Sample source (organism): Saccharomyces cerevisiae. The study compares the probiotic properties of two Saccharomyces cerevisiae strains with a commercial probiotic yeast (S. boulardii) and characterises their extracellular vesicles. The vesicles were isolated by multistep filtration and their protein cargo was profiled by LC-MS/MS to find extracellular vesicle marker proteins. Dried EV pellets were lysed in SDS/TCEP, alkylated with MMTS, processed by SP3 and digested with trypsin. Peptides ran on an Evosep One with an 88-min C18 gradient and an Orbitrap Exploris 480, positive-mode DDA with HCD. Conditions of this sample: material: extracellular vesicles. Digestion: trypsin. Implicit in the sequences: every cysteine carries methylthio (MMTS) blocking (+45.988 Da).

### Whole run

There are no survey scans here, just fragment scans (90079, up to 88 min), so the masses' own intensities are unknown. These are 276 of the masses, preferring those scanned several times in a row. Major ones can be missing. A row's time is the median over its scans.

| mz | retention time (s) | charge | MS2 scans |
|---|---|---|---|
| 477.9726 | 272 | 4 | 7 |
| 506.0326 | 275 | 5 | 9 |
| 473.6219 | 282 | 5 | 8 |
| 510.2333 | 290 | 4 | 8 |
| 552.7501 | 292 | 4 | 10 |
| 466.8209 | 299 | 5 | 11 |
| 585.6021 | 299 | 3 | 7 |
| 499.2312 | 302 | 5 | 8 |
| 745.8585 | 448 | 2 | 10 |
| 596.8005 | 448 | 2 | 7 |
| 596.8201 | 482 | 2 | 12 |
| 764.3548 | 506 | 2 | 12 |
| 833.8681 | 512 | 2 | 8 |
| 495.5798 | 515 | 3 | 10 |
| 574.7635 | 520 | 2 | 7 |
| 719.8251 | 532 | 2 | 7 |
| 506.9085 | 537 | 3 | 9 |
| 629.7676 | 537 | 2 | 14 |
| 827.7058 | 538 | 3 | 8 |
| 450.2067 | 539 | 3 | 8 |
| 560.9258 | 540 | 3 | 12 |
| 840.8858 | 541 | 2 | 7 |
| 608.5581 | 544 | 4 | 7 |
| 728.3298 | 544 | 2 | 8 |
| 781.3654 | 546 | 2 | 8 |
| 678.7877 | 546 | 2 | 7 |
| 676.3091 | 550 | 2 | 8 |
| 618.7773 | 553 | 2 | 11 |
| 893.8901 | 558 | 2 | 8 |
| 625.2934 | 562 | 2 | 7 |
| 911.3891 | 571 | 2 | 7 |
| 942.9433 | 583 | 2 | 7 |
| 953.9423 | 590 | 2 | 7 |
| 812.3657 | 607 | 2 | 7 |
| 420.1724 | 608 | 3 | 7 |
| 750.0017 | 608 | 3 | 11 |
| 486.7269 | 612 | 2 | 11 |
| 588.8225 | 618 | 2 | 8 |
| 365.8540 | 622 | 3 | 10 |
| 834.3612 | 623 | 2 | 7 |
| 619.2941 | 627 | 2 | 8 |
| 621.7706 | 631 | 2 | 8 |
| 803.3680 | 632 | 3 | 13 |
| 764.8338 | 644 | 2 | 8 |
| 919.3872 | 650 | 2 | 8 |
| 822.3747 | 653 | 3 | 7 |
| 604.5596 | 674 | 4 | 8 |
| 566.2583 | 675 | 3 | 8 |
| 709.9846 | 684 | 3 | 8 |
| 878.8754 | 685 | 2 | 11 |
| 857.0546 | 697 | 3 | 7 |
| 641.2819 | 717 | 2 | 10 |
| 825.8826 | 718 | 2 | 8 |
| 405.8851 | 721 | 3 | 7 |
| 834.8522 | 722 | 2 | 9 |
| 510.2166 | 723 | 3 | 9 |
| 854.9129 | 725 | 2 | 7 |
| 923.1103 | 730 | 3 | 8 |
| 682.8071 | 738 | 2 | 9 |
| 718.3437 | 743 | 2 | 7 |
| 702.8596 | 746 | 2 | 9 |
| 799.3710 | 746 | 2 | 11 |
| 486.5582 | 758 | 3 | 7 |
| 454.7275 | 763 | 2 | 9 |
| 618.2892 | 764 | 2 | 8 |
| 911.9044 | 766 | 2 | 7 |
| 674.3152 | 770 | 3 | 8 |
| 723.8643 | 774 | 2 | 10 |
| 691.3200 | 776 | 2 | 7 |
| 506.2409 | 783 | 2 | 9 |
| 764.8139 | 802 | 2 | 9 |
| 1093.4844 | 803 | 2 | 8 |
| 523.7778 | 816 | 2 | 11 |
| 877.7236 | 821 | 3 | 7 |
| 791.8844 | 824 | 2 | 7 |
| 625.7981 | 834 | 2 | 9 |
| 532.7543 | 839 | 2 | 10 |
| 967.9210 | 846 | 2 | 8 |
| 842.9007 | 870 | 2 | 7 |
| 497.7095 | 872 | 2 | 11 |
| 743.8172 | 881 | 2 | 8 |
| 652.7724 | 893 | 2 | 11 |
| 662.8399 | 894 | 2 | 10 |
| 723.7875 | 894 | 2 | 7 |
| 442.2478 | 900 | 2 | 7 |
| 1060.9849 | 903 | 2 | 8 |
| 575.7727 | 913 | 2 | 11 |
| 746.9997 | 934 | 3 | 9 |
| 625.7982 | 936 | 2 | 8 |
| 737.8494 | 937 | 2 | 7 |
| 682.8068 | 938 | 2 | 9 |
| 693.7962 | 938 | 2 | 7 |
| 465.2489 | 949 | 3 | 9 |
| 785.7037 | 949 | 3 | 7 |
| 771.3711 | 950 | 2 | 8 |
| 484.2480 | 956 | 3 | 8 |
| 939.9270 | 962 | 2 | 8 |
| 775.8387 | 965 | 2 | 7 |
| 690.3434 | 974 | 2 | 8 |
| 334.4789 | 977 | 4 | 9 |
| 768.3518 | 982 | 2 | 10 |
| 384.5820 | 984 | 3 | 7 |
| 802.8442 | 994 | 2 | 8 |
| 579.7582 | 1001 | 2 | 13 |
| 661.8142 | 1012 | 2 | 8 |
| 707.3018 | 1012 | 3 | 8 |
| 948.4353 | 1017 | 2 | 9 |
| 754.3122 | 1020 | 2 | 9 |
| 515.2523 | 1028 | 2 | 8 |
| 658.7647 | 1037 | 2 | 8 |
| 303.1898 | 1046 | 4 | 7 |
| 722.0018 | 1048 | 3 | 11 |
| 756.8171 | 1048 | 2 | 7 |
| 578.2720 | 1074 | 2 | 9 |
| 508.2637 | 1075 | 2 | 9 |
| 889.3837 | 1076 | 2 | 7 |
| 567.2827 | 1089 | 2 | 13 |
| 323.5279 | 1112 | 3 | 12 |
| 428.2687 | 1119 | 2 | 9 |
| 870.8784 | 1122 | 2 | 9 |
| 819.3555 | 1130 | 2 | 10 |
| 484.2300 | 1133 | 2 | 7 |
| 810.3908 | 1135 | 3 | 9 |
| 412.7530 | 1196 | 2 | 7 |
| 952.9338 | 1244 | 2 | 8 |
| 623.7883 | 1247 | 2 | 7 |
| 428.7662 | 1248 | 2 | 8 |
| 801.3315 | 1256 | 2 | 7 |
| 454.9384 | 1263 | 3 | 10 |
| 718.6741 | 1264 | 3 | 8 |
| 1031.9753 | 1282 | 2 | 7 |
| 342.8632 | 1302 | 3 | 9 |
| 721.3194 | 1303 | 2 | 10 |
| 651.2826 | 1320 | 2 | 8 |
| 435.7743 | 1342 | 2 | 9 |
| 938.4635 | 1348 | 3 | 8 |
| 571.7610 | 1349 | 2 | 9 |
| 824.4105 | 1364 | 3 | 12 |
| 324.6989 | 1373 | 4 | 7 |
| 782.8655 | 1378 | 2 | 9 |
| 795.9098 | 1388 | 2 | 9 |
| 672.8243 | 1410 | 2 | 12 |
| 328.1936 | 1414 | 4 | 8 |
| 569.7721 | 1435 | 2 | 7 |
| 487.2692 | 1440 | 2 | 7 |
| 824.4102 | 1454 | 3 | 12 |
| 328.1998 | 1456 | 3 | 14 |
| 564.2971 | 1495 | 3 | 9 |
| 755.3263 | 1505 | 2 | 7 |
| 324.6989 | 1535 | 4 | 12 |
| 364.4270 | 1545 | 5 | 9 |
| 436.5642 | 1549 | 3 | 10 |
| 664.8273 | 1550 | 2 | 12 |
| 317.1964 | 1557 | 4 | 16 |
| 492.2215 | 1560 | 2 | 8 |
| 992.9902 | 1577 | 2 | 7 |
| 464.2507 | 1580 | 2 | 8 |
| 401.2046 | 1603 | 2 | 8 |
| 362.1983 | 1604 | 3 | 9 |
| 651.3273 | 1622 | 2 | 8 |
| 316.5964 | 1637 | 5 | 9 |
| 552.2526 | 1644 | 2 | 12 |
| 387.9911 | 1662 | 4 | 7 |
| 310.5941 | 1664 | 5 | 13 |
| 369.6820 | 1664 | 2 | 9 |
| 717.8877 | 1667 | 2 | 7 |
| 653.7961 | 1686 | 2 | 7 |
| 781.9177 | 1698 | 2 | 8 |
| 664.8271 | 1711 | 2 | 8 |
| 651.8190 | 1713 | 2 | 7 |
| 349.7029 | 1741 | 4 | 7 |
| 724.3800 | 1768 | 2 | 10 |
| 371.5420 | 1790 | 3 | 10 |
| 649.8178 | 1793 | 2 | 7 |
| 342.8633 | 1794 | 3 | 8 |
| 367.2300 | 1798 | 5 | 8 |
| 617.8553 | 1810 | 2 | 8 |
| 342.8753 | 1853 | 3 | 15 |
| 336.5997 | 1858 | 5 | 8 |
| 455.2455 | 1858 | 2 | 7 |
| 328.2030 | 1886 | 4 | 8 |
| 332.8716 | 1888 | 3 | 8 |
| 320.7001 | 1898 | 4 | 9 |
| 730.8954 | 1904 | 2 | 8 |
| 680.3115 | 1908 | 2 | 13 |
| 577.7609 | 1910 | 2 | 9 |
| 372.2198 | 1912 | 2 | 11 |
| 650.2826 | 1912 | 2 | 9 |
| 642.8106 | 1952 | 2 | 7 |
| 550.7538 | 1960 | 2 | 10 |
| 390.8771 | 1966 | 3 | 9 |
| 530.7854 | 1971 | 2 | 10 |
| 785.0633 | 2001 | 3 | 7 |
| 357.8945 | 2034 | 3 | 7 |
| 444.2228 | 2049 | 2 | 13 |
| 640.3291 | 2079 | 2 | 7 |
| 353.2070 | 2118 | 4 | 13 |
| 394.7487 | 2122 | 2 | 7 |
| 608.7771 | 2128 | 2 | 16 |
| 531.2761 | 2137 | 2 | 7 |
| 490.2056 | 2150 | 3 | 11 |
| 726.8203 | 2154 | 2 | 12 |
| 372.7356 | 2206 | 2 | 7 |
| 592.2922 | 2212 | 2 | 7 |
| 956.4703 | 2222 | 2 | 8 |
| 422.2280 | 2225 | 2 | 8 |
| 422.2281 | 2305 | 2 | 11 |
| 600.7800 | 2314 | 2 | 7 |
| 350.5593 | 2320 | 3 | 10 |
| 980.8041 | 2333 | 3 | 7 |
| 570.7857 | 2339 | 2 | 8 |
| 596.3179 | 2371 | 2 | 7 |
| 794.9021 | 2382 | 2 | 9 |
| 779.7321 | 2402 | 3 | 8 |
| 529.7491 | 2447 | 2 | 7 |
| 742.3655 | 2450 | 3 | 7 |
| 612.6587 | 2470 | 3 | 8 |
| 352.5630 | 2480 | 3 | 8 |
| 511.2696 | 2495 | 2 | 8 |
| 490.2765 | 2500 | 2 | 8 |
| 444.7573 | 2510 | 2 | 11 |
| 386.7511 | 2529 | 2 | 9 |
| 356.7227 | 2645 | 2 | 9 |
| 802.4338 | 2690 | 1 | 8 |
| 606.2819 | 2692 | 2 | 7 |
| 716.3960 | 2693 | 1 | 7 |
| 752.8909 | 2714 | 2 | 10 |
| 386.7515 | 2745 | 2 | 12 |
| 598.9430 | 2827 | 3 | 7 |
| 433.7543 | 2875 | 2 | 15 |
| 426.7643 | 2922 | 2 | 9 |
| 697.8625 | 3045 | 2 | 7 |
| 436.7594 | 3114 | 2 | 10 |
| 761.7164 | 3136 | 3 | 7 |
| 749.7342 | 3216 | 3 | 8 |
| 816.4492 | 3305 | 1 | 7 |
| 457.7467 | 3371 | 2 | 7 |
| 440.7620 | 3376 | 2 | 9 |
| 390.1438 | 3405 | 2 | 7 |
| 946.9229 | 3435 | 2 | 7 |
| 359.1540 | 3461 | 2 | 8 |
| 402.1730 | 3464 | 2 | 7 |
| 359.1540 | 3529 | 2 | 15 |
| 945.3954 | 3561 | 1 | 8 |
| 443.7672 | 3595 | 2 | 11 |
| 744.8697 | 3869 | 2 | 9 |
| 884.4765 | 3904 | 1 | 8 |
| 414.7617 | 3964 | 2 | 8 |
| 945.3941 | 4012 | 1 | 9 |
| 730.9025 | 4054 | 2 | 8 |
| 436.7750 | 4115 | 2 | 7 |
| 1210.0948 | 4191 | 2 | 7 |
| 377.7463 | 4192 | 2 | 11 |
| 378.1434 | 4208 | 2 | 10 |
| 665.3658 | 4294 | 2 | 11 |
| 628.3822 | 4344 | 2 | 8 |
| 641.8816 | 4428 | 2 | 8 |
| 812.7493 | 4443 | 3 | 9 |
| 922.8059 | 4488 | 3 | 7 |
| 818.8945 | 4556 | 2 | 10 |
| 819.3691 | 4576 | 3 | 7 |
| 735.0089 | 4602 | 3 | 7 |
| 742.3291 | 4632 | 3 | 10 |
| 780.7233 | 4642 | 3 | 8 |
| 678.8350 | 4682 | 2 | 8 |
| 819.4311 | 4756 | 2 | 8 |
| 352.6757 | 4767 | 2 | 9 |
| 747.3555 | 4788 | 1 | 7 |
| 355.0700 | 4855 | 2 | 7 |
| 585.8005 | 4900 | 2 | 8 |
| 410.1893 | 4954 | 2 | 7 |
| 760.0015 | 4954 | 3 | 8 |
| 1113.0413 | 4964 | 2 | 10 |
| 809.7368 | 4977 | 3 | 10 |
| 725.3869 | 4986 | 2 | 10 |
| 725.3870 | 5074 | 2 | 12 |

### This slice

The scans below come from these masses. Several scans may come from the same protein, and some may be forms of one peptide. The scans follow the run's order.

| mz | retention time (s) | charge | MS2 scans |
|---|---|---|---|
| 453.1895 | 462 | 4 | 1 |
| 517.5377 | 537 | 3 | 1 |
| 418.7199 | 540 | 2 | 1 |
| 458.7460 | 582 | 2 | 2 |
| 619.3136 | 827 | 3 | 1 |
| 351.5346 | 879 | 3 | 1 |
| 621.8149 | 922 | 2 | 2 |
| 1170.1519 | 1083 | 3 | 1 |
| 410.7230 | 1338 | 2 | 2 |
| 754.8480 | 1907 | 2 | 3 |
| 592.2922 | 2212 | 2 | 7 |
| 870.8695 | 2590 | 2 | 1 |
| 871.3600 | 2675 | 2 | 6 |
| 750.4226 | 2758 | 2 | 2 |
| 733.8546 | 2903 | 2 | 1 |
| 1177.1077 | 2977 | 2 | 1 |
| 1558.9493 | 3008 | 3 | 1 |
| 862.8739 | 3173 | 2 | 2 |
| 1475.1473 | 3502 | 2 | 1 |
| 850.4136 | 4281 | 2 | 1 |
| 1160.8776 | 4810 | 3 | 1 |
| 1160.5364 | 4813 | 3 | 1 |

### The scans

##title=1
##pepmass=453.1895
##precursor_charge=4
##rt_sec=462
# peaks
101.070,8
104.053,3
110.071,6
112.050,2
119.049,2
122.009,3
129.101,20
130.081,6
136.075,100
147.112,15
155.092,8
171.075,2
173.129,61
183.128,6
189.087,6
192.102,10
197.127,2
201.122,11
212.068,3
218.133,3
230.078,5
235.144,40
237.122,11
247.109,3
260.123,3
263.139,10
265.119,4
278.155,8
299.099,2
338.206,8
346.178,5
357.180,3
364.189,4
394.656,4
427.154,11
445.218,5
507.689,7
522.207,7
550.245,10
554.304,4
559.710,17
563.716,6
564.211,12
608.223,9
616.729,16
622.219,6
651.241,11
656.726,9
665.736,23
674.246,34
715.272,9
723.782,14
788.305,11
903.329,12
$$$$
Fragment ions:
- 147.11: y1
- 278.16: y2
- 427.15: y3
- 564.21: y4
- 651.24: y5
- 788.31: y6
- 394.66: y6(2+)
- 903.33: y7
- 559.71: y9(2+)
- 616.73: y10(2+)
- 674.25: y11(2+)
- 723.78: y12(2+)
- 263.14: b2
- 364.19: b3
- 129.10: y1-H2O
- 507.69: y8-NH3(2+)
- 608.22: y10-NH3(2+)
- 665.74: y11-NH3(2+)
- 715.27: y12-NH3(2+)
- 346.18: b3-H2O
- 235.14: a2
- 173.13: internal-TV-CO
- 201.12: internal-TV
- 230.08: internal-DN
- 237.12: internal-YT-CO
- 247.11: internal-YT-H2O
- 265.12: internal-YT
- 101.07: immonium Q
- 104.05: immonium M
- 110.07: immonium H
- 136.08: immonium Y
Proposed sequence: VYTVDNSQDHSHCMK
Match confidence: 99%
From: 1,3-beta-glucanosyltransferase GAS5 (GAS5, Q08193)

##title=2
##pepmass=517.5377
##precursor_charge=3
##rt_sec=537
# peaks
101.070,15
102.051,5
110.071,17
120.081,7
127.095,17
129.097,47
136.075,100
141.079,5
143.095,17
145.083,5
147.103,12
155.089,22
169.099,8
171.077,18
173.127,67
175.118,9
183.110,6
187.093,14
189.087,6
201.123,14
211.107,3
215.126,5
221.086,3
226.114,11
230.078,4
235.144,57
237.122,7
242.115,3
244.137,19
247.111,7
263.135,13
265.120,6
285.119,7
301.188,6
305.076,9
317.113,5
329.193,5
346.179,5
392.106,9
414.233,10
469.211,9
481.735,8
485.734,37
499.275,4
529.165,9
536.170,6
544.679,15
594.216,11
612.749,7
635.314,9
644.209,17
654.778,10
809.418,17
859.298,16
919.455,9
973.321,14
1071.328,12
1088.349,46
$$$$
Against scan 1, this peptide measures about 259.14 Da lighter. The peaks in common include that scan's b2. Shifted by that mass, divided by the ion's charge: scan 1's y4 to 305.08 (y2 here), y5 to 392.11 (y3 here), y6 to 529.17 (y4 here), y11(2+) to 544.68 (y9(2+) here), y12(2+) to 594.22 (y10(2+) here).
Fragment ions:
- 305.08: y2
- 392.11: y3
- 529.17: y4
- 859.30: y7
- 973.32: y8
- 1088.35: y9
- 544.68: y9(2+)
- 594.22: y10(2+)
- 263.14: b2
- 1071.33: y9-NH3
- 536.17: y9-NH3(2+)
- 346.18: b3-H2O
- 235.14: a2
- 101.07: immonium Q
- 110.07: immonium H
- 136.08: immonium Y
Proposed sequence: VYTVDNSQDHSHC
Match confidence: 99%
From: 1,3-beta-glucanosyltransferase GAS5 (GAS5, Q08193)

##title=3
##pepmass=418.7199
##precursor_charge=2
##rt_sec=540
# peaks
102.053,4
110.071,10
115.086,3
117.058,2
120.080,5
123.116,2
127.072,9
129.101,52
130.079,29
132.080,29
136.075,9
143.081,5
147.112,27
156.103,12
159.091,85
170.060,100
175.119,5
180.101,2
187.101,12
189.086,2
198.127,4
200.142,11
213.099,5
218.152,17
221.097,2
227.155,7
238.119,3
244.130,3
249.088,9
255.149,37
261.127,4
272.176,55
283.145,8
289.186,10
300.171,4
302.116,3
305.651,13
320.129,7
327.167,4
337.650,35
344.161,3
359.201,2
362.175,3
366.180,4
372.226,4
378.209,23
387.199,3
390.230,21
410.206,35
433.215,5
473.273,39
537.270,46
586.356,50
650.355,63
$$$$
Fragment ions:
- 147.11: y1
- 218.15: y2
- 289.19: y3
- 390.23: y4
- 537.27: y5
- 650.36: y6
- 300.17: b2
- 129.10: y1-H2O
- 372.23: y4-H2O
- 473.27: y5-CH4SO
- 586.36: y6-CH4SO
- 272.18: a2
- 410.21: precursor-NH3(2+)
- 244.13: internal-TAA
- 302.12: internal-M(+15.99)TA-H2O
- 320.13: internal-M(+15.99)TA
- 344.16: internal-IM(+15.99)T-H2O
- 362.18: internal-IM(+15.99)T
- 159.09: immonium W
Proposed sequence: WIM(+15.99)TAAK
Match confidence: 99%
From: Invertase 2 (SUC2, P00724)

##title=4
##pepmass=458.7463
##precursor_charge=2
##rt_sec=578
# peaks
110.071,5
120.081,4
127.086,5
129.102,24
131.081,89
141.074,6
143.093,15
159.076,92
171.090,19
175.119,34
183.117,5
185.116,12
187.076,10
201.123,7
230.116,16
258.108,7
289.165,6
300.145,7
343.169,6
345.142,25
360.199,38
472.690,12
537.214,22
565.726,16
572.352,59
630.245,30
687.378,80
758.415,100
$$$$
Fragment ions:
- 175.12: y1
- 289.17: y2
- 360.20: y3
- 572.35: y5
- 687.38: y6
- 758.42: y7
- 159.08: b2
- 230.12: b3
- 345.14: b4
- 343.17: y3-NH3
- 131.08: a2
- 258.11: internal-AAD
Proposed sequence: SAADIVANR
Match confidence: 99%
From: 1,3-beta-glucanosyltransferase GAS5 (GAS5, Q08193)

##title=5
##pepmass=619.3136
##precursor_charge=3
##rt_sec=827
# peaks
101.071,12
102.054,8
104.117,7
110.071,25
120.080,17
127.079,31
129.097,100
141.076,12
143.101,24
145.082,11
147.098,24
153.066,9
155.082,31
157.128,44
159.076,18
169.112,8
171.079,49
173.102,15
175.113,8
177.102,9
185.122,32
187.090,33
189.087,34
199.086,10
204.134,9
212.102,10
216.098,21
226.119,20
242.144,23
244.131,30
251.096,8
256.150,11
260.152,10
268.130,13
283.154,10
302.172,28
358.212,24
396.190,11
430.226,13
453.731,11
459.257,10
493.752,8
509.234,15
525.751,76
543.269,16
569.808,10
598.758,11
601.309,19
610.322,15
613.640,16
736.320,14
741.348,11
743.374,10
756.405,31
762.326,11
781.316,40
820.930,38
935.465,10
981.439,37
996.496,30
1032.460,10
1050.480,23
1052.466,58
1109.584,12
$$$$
Fragment ions:
- 358.21: y3
- 459.26: y4
- 743.37: y6
- 756.41: y13(2+)
- 820.93: y14(2+)
- 216.10: b2
- 244.13: y2-NH3
- 741.35: b13-NH3(2+)
- 613.64: precursor-NH3(3+)
- 102.05: immonium E
- 110.07: immonium H
- 120.08: immonium F
Proposed sequence: TNETSDRPLVHFTPNK
Match confidence: 45%
From: Invertase 2 (SUC2, P00724), if the peptide is right

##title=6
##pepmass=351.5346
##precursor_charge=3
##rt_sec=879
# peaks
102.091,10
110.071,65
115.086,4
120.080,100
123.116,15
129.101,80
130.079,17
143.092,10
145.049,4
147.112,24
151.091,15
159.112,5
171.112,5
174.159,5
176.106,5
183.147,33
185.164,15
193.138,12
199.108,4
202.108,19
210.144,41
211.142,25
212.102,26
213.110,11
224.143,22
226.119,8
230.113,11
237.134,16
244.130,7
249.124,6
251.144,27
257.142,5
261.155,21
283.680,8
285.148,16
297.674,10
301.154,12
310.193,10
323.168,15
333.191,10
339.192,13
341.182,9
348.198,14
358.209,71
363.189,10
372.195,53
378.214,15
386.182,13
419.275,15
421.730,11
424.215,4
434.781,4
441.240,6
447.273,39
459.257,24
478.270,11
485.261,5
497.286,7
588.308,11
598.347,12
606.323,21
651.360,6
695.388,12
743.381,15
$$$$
Fragment ions:
- 147.11: y1
- 261.16: y2
- 358.21: y3
- 459.26: y4
- 606.32: y5
- 743.38: y6
- 372.20: y6(2+)
- 421.73: y7(2+)
- 478.27: y8(2+)
- 211.14: b2
- 447.27: b4
- 224.14: b4(2+)
- 297.67: b5(2+)
- 695.39: b6
- 348.20: b6(2+)
- 129.10: y1-H2O
- 244.13: y2-NH3
- 341.18: y3-NH3
- 441.24: y4-H2O
- 588.31: y5-H2O
- 363.19: y6-H2O(2+)
- 339.19: b6-H2O(2+)
- 183.15: a2
- 419.28: a4
- 171.11: internal-TP-CO
- 199.11: internal-TP
- 212.10: internal-PN
- 237.13: internal-VH
- 249.12: internal-FT
- 386.18: internal-HFT
- 497.29: internal-LVHF
- 110.07: immonium H
- 120.08: immonium F
Proposed sequence: PLVHFTPNK
Match confidence: 99%
From: Invertase 2 (SUC2, P00724)

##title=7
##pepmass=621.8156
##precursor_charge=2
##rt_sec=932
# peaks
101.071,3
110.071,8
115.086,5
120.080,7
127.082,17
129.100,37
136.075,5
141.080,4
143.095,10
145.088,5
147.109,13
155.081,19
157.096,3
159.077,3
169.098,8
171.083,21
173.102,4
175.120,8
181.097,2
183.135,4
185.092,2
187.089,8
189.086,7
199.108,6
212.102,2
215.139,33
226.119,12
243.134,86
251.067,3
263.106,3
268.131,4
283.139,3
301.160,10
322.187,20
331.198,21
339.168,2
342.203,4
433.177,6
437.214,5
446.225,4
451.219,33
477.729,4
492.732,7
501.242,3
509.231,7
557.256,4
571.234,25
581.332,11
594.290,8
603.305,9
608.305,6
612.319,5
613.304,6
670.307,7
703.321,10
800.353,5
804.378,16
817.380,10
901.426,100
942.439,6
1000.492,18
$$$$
Fragment ions:
- 331.20: y3
- 446.23: y4
- 703.32: y6
- 804.38: y7
- 901.43: y8
- 451.22: y8(2+)
- 1000.49: y9
- 243.13: b2
- 342.20: b3
- 557.26: y5-NH3
- 215.14: a2
- 613.30: precursor-NH3(2+)
- 157.10: internal-PS-CO
- 181.10: internal-PT-H2O
- 185.09: internal-PS
- 199.11: internal-PT
- 571.23: internal-PTEQD
- 101.07: immonium Q
Proposed sequence: IEVPTEQDPSK
Match confidence: 99%
From: Invertase 2 (SUC2, P00724)

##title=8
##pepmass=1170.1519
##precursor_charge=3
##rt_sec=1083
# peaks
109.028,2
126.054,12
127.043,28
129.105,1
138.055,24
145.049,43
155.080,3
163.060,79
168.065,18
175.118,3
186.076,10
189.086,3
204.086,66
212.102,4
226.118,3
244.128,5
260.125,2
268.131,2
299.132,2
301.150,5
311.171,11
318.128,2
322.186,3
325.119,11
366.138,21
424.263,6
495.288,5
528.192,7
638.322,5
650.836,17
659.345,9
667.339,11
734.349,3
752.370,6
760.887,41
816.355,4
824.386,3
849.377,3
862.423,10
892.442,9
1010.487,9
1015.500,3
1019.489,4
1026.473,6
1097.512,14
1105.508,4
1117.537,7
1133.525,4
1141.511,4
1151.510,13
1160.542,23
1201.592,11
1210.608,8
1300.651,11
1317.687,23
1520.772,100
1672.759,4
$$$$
Fragment ions:
- 175.12: y1
- 322.19: y2
- 638.32: y5
- 752.37: y6
- 212.10: b2
- 311.17: b3
- 495.29: b5
- 734.35: y6-H2O
- 138.06: oxonium HexNAc fragment
- 168.07: oxonium HexNAc-2H2O
- 186.08: oxonium HexNAc-H2O
- 204.09: oxonium HexNAc
- 366.14: oxonium HexHexNAc
- 528.19: oxonium Hex2HexNAc
- 659.35: Y0(2+)
- 760.89: Y1(2+)
- 862.42: Y2(2+)
- 1105.51: Y5(2+)
- 1317.69: Y0
- 1520.77: Y1
- 189.09: internal-ST
Proposed sequence: NPVLAAN(+2188.74)STQFR isolated at M+2
Match confidence: 90%
From: Invertase 2 (SUC2, P00724)

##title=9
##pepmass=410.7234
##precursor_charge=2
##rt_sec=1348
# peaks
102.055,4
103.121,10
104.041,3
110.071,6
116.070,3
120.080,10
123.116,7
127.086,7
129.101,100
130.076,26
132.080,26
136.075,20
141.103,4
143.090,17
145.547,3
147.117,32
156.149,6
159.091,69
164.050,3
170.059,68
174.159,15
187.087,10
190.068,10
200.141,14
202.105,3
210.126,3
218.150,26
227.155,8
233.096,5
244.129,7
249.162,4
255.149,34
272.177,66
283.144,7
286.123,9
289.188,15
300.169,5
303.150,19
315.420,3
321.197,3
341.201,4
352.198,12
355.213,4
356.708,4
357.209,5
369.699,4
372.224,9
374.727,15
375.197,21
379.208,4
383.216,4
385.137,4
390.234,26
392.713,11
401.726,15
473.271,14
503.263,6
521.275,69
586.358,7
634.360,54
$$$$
Against scan 3, this peptide measures about 15.99 Da lighter. Recurring here: scan 3's b2, y2, y3 and y4. Moved by the same mass: scan 3's y5 to 521.28, y6 to 634.36.
Fragment ions:
- 218.15: y2
- 289.19: y3
- 390.23: y4
- 521.28: y5
- 634.36: y6
- 300.17: b2
- 129.10: y1-H2O
- 200.14: y2-H2O
- 372.22: y4-H2O
- 503.26: y5-H2O
- 272.18: a2
- 244.13: internal-TAA
- 159.09: immonium W
Proposed sequence: WIMTAAK
Match confidence: 99%
From: Invertase 2 (SUC2, P00724)

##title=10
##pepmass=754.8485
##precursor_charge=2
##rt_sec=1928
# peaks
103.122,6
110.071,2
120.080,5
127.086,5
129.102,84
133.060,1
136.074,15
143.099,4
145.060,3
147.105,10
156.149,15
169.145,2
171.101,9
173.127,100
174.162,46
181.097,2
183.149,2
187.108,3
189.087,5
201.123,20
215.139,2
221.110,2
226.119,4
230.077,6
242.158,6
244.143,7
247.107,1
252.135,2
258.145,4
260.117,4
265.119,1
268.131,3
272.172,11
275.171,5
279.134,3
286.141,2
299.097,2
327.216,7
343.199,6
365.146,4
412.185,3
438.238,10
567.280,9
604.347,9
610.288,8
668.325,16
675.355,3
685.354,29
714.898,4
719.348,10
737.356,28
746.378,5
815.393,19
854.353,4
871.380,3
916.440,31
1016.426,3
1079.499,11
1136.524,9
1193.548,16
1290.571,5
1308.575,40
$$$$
Fragment ions:
- 275.17: y2
- 438.24: y3
- 567.28: y4
- 668.33: y5
- 815.39: y6
- 916.44: y7
- 1079.50: y8
- 1136.52: y9
- 1193.55: y10
- 1308.58: y11
- 201.12: b2
- 129.10: y1-H2O
- 258.15: y2-NH3
- 1290.57: y11-H2O
- 412.19: b5-H2O
- 173.13: a2
- 230.08: internal-DGG
- 247.11: internal-YT-H2O
- 265.12: internal-YT
- 286.14: internal-LDG
- 120.08: immonium F
- 136.07: immonium Y
Proposed sequence: SLDGGYTFTEYQK
Match confidence: 99%
From: Invertase 2 (SUC2, P00724)

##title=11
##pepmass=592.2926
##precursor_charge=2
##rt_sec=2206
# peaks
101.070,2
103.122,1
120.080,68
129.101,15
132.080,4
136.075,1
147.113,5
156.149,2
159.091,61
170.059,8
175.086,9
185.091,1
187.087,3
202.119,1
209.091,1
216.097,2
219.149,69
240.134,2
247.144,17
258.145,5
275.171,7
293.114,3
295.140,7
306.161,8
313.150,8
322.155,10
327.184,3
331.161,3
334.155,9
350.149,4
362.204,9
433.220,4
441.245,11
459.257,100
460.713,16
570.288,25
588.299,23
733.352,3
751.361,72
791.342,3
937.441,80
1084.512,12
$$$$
Fragment ions:
- 147.11: y1
- 275.17: y2
- 362.20: y3
- 459.26: y4
- 588.30: y5
- 751.36: y6
- 937.44: y7
- 1084.51: y8
- 247.14: b2
- 433.22: b3
- 129.10: y1-H2O
- 258.15: y2-NH3
- 441.25: y4-H2O
- 570.29: y5-H2O
- 733.35: y6-H2O
- 460.71: y7-NH3(2+)
- 219.15: a2
- 185.09: internal-PS
- 216.10: internal-SQ
- 293.11: internal-YE
- 295.14: internal-PSQ-H2O
- 306.16: internal-FW-CO
- 313.15: internal-PSQ
- 322.16: internal-WY-CO
- 334.16: internal-FW
- 350.15: internal-WY
- 101.07: immonium Q
- 120.08: immonium F
- 136.08: immonium Y
- 159.09: immonium W
Proposed sequence: VFWYEPSQK
Match confidence: 99%
From: Invertase 2 (SUC2, P00724)

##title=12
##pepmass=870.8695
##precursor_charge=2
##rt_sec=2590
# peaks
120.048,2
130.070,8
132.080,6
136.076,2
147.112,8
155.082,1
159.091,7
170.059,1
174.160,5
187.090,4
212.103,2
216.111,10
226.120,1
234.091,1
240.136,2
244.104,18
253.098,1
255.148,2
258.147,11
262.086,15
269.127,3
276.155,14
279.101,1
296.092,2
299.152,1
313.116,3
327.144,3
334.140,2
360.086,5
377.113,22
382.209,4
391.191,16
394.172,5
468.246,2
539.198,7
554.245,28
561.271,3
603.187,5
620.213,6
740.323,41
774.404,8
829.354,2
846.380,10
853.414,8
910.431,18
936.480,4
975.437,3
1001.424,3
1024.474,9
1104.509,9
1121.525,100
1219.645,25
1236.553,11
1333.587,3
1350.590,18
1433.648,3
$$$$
Fragment ions:
- 147.11: y1
- 276.16: y2
- 554.25: y4
- 740.32: y5
- 853.41: y6
- 910.43: y7
- 1024.47: y8
- 1121.53: y9
- 561.27: y9(2+)
- 1236.55: y10
- 1350.59: y11
- 244.10: b2
- 620.21: b5
- 1001.42: b9
- 258.15: y2-H2O
- 1104.51: y9-NH3
- 327.14: b3-CH4SO
- 603.19: b5-NH3
- 216.11: a2
- 212.10: internal-PN
- 234.09: internal-M(+15.99)N-CO
- 262.09: internal-M(+15.99)N
- 269.13: internal-PNG
- 377.11: internal-M(+15.99)ND
- 382.21: internal-PNGL
- 136.08: immonium Y
- 159.09: immonium W
Proposed sequence: GWM(+15.99)NDPNGLWYDEK
Match confidence: 99%
From: Invertase 2 (SUC2, P00724)

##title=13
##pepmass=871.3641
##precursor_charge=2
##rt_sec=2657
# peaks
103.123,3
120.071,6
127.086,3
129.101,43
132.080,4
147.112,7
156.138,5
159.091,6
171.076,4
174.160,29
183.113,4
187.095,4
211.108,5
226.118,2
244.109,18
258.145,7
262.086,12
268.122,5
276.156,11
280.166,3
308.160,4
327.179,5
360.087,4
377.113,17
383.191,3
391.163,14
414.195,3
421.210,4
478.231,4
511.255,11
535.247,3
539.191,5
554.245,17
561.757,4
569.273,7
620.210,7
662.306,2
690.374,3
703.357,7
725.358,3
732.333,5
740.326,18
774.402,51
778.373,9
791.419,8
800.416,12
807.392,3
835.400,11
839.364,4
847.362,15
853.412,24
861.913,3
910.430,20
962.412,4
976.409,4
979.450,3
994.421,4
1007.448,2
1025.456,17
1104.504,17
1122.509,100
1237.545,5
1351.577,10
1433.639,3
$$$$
Relative to scan 12, this peptide measures about 0.99 Da heavier. Shared peaks include that scan's b2, b5, y1, y2, y4, y5, y6 and y7. Moved by the same mass, divided by the ion's charge: that scan's y8 to 1025.46, y9 to 1122.51, y9(2+) to 561.76, y10 to 1237.55, y11 to 1351.58.
Fragment ions:
- 147.11: y1
- 276.16: y2
- 554.25: y4
- 740.33: y5
- 853.41: y6
- 910.43: y7
- 1025.46: y8
- 1122.51: y9
- 561.76: y9(2+)
- 1237.55: y10
- 1351.58: y11
- 244.11: b2
- 620.21: b5
- 129.10: y1-H2O
- 258.15: y2-H2O
- 835.40: y6-H2O
- 1007.45: y8-H2O
- 1104.50: y9-H2O
- 839.36: precursor-CH4SO(2+)
- 262.09: internal-M(+15.99)N
- 377.11: internal-M(+15.99)ND
- 383.19: internal-PN(+0.98)GL
- 569.27: internal-PN(+0.98)GLW
- 732.33: internal-PN(+0.98)GLWY
- 159.09: immonium W
Proposed sequence: GWM(+15.99)NDPN(+0.98)GLWYDEK
Match confidence: 99%
From: Invertase 2 (SUC2, P00724)

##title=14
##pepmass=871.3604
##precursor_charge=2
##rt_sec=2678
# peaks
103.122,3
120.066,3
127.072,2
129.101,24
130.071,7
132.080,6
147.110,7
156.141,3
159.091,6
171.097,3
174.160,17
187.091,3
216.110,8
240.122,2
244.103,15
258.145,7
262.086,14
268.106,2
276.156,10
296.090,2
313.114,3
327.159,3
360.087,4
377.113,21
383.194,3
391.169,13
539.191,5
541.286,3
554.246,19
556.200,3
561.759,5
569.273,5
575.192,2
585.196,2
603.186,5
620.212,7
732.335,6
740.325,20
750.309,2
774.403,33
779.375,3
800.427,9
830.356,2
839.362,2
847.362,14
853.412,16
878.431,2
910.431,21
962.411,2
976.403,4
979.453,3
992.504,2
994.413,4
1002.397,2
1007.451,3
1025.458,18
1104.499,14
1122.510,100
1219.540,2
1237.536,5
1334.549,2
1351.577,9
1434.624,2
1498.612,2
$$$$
The same precursor as scan 13 and at about the same time. The peaks in common include that scan's y5, y6, y7, y8, y9, y9(2+), y10 and y11.
Fragment ions:
- 276.16: y2
- 554.25: y4
- 740.33: y5
- 853.41: y6
- 910.43: y7
- 1025.46: y8
- 1122.51: y9
- 561.76: y9(2+)
- 1237.54: y10
- 1351.58: y11
- 1498.61: y12
- 620.21: b5
- 1002.40: b9
- 129.10: y1-H2O
- 258.15: y2-H2O
- 1007.45: y8-H2O
- 1104.50: y9-H2O
- 1334.55: y11-NH3
- 1434.62: y12-CH4SO
- 603.19: b5-NH3
- 216.11: a2
- 839.36: precursor-CH4SO(2+)
- 262.09: internal-M(+15.99)N
- 377.11: internal-M(+15.99)ND
- 383.19: internal-PN(+0.98)GL
- 569.27: internal-PN(+0.98)GLW
- 732.34: internal-PN(+0.98)GLWY
- 159.09: immonium W
Proposed sequence: GWM(+15.99)NDPN(+0.98)GLWYDEK
Match confidence: 99%
From: Invertase 2 (SUC2, P00724)

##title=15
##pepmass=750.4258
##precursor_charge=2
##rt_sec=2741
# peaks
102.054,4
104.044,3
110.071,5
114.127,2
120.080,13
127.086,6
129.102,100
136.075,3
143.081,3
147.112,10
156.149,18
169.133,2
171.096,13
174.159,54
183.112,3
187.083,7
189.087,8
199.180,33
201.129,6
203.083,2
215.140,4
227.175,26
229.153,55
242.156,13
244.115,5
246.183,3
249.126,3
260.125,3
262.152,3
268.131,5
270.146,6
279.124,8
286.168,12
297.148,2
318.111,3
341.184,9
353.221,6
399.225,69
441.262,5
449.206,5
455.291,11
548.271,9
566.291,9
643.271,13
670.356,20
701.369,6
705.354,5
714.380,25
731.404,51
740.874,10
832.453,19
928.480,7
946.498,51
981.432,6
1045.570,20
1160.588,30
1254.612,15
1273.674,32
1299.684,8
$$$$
Fragment ions:
- 262.15: y2
- 731.40: y7
- 832.45: y8
- 946.50: y9
- 1045.57: y10
- 1160.59: y11
- 1273.67: y12
- 227.18: b2
- 455.29: b4
- 714.38: y7-NH3
- 928.48: y9-H2O
- 199.18: a2
- 260.13: internal-TSA
Proposed sequence: LILDVNTPTSAISR
Match confidence: 99%
From: 1,3-beta-glucanosyltransferase GAS5 (GAS5, Q08193)

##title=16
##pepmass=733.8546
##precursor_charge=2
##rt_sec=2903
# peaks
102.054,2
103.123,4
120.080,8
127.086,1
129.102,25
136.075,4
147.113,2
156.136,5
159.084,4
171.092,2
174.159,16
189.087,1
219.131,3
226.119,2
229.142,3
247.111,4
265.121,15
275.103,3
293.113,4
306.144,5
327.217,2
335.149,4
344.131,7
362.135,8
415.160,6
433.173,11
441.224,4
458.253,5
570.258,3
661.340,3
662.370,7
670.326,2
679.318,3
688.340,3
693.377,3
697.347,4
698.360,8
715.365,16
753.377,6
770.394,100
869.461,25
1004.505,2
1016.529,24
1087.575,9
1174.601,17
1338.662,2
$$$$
Fragment ions:
- 458.25: y3
- 770.39: y6
- 869.46: y7
- 1016.53: y8
- 1087.58: y9
- 1174.60: y10
- 293.11: b2
- 441.22: y3-NH3
- 275.10: b2-H2O
- 362.14: b3-H2O
- 433.17: b4-H2O
- 102.05: a1
- 265.12: a2
- 306.14: internal-SAF
- 120.08: immonium F
- 136.08: immonium Y
Proposed sequence: EYSAFVPTNPWR
Match confidence: 99%
From: Invertase 2 (SUC2, P00724)

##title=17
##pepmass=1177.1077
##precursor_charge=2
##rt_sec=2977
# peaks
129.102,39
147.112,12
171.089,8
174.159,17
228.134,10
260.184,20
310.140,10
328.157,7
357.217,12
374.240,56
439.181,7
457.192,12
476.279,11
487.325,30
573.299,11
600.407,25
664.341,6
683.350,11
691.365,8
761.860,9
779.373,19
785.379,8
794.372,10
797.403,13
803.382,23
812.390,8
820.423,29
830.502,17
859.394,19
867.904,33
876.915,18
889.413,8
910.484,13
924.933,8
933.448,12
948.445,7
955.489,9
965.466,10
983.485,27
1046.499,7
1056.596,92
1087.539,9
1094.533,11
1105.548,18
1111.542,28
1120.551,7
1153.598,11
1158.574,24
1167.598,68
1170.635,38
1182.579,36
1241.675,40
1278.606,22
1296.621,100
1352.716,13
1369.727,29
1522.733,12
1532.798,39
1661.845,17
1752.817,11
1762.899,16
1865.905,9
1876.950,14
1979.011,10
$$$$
Fragment ions:
- 147.11: y1
- 374.24: y3
- 487.33: y4
- 600.41: y5
- 830.50: y7
- 1056.60: y9
- 1170.64: y10
- 1241.68: y11
- 1369.73: y12
- 1532.80: y13
- 1661.85: y14
- 1762.90: y15
- 1876.95: y16
- 476.28: b4
- 691.37: b6
- 820.42: b7
- 983.49: b8
- 1111.54: b9
- 1182.58: b10
- 1296.62: b11
- 1522.73: b13
- 761.86: b13(2+)
- 812.39: b14(2+)
- 1752.82: b15
- 876.92: b15(2+)
- 1865.91: b16
- 933.45: b16(2+)
- 1979.01: b17
- 129.10: y1-H2O
- 357.22: y3-NH3
- 1153.60: y10-NH3
- 1352.72: y12-NH3
- 573.30: b5-NH3
- 803.38: b7-NH3
- 965.47: b8-H2O
- 1094.53: b9-NH3
- 1278.61: b11-H2O
- 867.90: b15-H2O(2+)
- 924.93: b16-NH3(2+)
- 955.49: a8
- 1167.60: precursor-H2O(2+)
- 228.13: internal-LN
- 457.19: internal-PETE
Proposed sequence: KFSLNTEYQANPETELINLK isolated at M+1
Match confidence: 99%
From: Invertase 2 (SUC2, P00724)

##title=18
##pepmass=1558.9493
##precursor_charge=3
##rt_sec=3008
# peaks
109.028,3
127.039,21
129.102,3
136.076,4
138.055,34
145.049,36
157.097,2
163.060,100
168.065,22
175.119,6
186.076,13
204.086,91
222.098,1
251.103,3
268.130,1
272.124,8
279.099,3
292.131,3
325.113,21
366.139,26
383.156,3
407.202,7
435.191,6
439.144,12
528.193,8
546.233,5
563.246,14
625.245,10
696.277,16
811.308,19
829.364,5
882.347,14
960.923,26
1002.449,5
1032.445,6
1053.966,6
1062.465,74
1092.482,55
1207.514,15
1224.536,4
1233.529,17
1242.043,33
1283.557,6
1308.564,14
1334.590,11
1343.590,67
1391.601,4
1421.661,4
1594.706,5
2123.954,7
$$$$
Fragment ions:
- 175.12: y1
- 439.14: y3
- 625.25: y5
- 696.28: y6
- 811.31: y7
- 882.35: y8
- 1092.48: y10
- 1207.51: y11
- 1308.56: y12
- 1421.66: y13
- 960.92: y19(2+)
- 157.10: b2
- 272.12: b3
- 435.19: b4
- 563.25: b5
- 1062.47: b11
- 1391.60: b14
- 129.10: a2
- 138.06: oxonium HexNAc fragment
- 168.07: oxonium HexNAc-2H2O
- 186.08: oxonium HexNAc-H2O
- 204.09: oxonium HexNAc
- 366.14: oxonium HexHexNAc
- 528.19: oxonium Hex2HexNAc
- 1242.04: Y0(2+)
- 1343.59: Y1(2+)
- 251.10: internal-DY-CO
- 279.10: internal-DY
- 292.13: internal-YQ
- 136.08: immonium Y
Proposed sequence: GVDYQPGGSSNLTDPLADASVCDR, glycosylated (about 2191 Da of glycan, composition uncertain), taking the precursor as the M+1 isotope peak
Match confidence: 90%
From: 1,3-beta-glucanosyltransferase GAS5 (GAS5, Q08193)

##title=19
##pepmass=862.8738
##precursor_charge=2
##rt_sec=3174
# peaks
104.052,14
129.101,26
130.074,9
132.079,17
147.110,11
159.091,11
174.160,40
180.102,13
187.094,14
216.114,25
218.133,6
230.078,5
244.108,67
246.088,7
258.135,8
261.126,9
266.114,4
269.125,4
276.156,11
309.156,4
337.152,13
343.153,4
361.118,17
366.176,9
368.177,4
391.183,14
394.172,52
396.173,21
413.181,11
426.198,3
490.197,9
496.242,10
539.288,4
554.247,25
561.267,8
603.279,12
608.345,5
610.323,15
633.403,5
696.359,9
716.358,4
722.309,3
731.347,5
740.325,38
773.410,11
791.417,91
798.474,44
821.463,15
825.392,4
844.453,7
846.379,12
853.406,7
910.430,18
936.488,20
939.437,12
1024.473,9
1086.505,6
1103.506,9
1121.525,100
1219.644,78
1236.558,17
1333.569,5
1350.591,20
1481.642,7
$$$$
Relative to scan 12, this peptide measures about 15.99 Da lighter. The peaks in common include that scan's y5, y6, y7, y8, y9, y9(2+), y10 and y11.
Fragment ions:
- 147.11: y1
- 276.16: y2
- 391.18: y3
- 554.25: y4
- 740.33: y5
- 853.41: y6
- 910.43: y7
- 1024.47: y8
- 1121.53: y9
- 561.27: y9(2+)
- 1236.56: y10
- 1350.59: y11
- 1481.64: y12
- 244.11: b2
- 129.10: y1-H2O
- 722.31: y5-H2O
- 1103.51: y9-H2O
- 1333.57: y11-NH3
- 216.11: a2
- 269.13: internal-PNG
- 361.12: internal-MND
- 731.35: internal-PNGLWY
- 104.05: immonium M
- 159.09: immonium W
Proposed sequence: GWMNDPNGLWYDEK
Match confidence: 99%
From: Invertase 2 (SUC2, P00724)

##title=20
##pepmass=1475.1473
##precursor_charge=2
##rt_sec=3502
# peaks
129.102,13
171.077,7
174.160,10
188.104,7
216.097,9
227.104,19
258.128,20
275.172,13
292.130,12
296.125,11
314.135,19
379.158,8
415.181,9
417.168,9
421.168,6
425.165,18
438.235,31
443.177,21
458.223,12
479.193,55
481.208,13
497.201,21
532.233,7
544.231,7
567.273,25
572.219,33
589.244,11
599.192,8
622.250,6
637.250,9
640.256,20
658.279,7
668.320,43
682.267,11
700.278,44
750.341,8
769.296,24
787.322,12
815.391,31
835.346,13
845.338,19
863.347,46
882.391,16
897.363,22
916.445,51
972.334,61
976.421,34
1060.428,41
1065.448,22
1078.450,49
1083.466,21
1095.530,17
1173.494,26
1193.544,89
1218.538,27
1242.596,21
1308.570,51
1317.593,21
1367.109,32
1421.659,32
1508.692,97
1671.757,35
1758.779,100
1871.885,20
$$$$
Against scan 10, the neutral mass is about 1440.60 Da heavier. Shared peaks include that scan's y2, y3, y4, y5, y6, y7, y10 and y11.
Fragment ions:
- 275.17: y2
- 438.24: y3
- 567.27: y4
- 668.32: y5
- 815.39: y6
- 916.45: y7
- 1193.54: y10
- 1308.57: y11
- 1421.66: y12
- 1508.69: y13
- 1671.76: y14
- 1758.78: y15
- 1871.89: y16
- 216.10: b2
- 658.28: b6
- 787.32: b7
- 1078.45: b9
- 129.10: y1-H2O
- 296.13: b3-NH3
- 425.17: b4-NH3
- 640.26: b6-H2O
- 769.30: b7-H2O
- 897.36: b8-H2O
- 1060.43: b9-H2O
- 1173.49: b10-H2O
- 188.10: a2
- 227.10: internal-PE
- 292.13: internal-QY
- 314.14: internal-PES
- 379.16: internal-GGYT
- 415.18: internal-TPES
- 443.18: internal-PESE
- 572.22: internal-PESEE
- 700.28: internal-PESEEQ
Proposed sequence: NTPESEEQYISYSLDGGYTFTEYQK
Match confidence: 99%
From: Invertase 2 (SUC2, P00724)

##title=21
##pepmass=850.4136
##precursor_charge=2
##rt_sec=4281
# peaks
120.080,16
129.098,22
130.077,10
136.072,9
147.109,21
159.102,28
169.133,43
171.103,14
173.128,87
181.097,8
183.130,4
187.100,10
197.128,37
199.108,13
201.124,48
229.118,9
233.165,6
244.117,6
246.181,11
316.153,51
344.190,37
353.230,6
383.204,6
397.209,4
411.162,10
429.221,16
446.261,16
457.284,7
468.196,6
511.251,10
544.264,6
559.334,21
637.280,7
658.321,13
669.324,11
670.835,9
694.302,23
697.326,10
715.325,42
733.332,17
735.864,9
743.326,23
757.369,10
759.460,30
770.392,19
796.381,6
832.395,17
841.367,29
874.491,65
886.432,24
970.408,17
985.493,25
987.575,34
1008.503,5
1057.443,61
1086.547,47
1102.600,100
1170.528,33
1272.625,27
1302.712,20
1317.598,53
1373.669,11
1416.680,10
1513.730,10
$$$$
Fragment ions:
- 246.18: y2
- 637.28: y5
- 694.30: y6
- 841.37: y7
- 970.41: y8
- 1057.44: y9
- 1170.53: y10
- 1317.60: y11
- 1416.68: y12
- 1513.73: y13
- 757.37: y13(2+)
- 120.08: immonium F
Proposed sequence: SVPVFLSEFGCNQVK
Match confidence: 99%
From: 1,3-beta-glucanosyltransferase GAS5 (GAS5, Q08193)

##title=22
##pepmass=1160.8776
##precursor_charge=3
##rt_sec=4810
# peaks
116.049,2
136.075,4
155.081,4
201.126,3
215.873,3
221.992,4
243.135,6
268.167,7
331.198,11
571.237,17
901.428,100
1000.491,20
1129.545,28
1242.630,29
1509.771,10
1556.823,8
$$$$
Fragment ions:
- 331.20: y3
- 901.43: y8
- 1000.49: y9
- 1129.55: y10
- 1242.63: y11
- 1509.77: y14
- 243.14: b2
- 155.08: internal-PG
- 268.17: internal-PGL
- 571.24: internal-PTEQD
- 136.08: immonium Y
Proposed sequence: LESAFANEGFLGYQYECPGLIEVPTEQDPSK isolated at M+3
Match confidence: 55%
From: Invertase 2 (SUC2, P00724), if the peptide is right

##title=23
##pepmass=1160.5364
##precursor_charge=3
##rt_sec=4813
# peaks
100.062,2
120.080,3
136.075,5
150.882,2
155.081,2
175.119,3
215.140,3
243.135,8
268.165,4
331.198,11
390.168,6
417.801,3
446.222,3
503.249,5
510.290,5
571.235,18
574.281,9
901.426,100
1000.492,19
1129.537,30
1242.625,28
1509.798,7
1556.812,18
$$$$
Fragment ions:
- 331.20: y3
- 446.22: y4
- 574.28: y5
- 901.43: y8
- 1000.49: y9
- 1129.54: y10
- 1242.63: y11
- 1509.80: y14
- 243.14: b2
- 215.14: a2
- 155.08: internal-PG
- 268.17: internal-PGL
- 510.29: internal-PGLIE
- 571.24: internal-PTEQD
- 120.08: immonium F
- 136.08: immonium Y
Proposed sequence: LESAFANEGFLGYQYECPGLIEVPTEQDPSK isolated at M+2
Match confidence: 85%
From: Invertase 2 (SUC2, P00724)

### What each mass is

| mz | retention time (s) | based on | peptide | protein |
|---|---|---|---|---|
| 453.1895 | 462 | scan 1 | VYTVDNSQDHSHCMK | GAS5 |
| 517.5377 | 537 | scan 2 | VYTVDNSQDHSHC | GAS5 |
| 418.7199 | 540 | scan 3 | WIM(+15.99)TAAK | SUC2 |
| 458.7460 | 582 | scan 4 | SAADIVANR | GAS5 |
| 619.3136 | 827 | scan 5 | TNETSDRPLVHFTPNK (only a guess) | SUC2, if the peptide is right |
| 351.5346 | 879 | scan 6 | PLVHFTPNK | SUC2 |
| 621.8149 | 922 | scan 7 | IEVPTEQDPSK | SUC2 |
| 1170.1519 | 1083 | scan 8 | NPVLAAN(+2188.74)STQFR isolated at M+2 | SUC2 |
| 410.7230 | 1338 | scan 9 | WIMTAAK | SUC2 |
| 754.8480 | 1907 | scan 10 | SLDGGYTFTEYQK | SUC2 |
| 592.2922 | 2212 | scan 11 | VFWYEPSQK | SUC2 |
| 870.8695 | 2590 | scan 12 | GWM(+15.99)NDPNGLWYDEK | SUC2 |
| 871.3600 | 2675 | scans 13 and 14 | GWM(+15.99)NDPN(+0.98)GLWYDEK | SUC2 |
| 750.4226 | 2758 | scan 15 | LILDVNTPTSAISR | GAS5 |
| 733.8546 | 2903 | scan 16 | EYSAFVPTNPWR | SUC2 |
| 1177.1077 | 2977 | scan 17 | KFSLNTEYQANPETELINLK isolated at M+1 | SUC2 |
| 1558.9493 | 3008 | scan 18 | GVDYQPGGSSNLTDPLADASVCDR with an N-glycan of about 2191 Da, composition not settled, taking the precursor as the M+1 isotope peak | GAS5 |
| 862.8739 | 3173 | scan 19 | GWMNDPNGLWYDEK | SUC2 |
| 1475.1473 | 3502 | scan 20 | NTPESEEQYISYSLDGGYTFTEYQK | SUC2 |
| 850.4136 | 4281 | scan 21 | SVPVFLSEFGCNQVK | GAS5 |
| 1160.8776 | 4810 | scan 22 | LESAFANEGFLGYQYECPGLIEVPTEQDPSK isolated at M+3 (uncertain) | SUC2, if the peptide is right |
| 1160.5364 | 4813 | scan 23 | LESAFANEGFLGYQYECPGLIEVPTEQDPSK isolated at M+2 | SUC2 |

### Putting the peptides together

- Scans 1, 2, 4, 15, 18 and 21: 6 peptides of 1,3-beta-glucanosyltransferase GAS5 (GAS5, Q08193). These scans cover residues 50-73, 88-102, 111-124, 198-206 and 255-269 of its 484 residues.
- Scans 3, 6, 7, 8, 9, 10, 11, 12, 13, 14, 16, 17, 19, 20 and 23: 11 peptides of Invertase 2 (SUC2, P00724). These scans cover residues 29-51, 134-170, 174-189, 208-238, 312-323 and 331-350 of its 532 residues. Scans 5 and 22 may belong here too.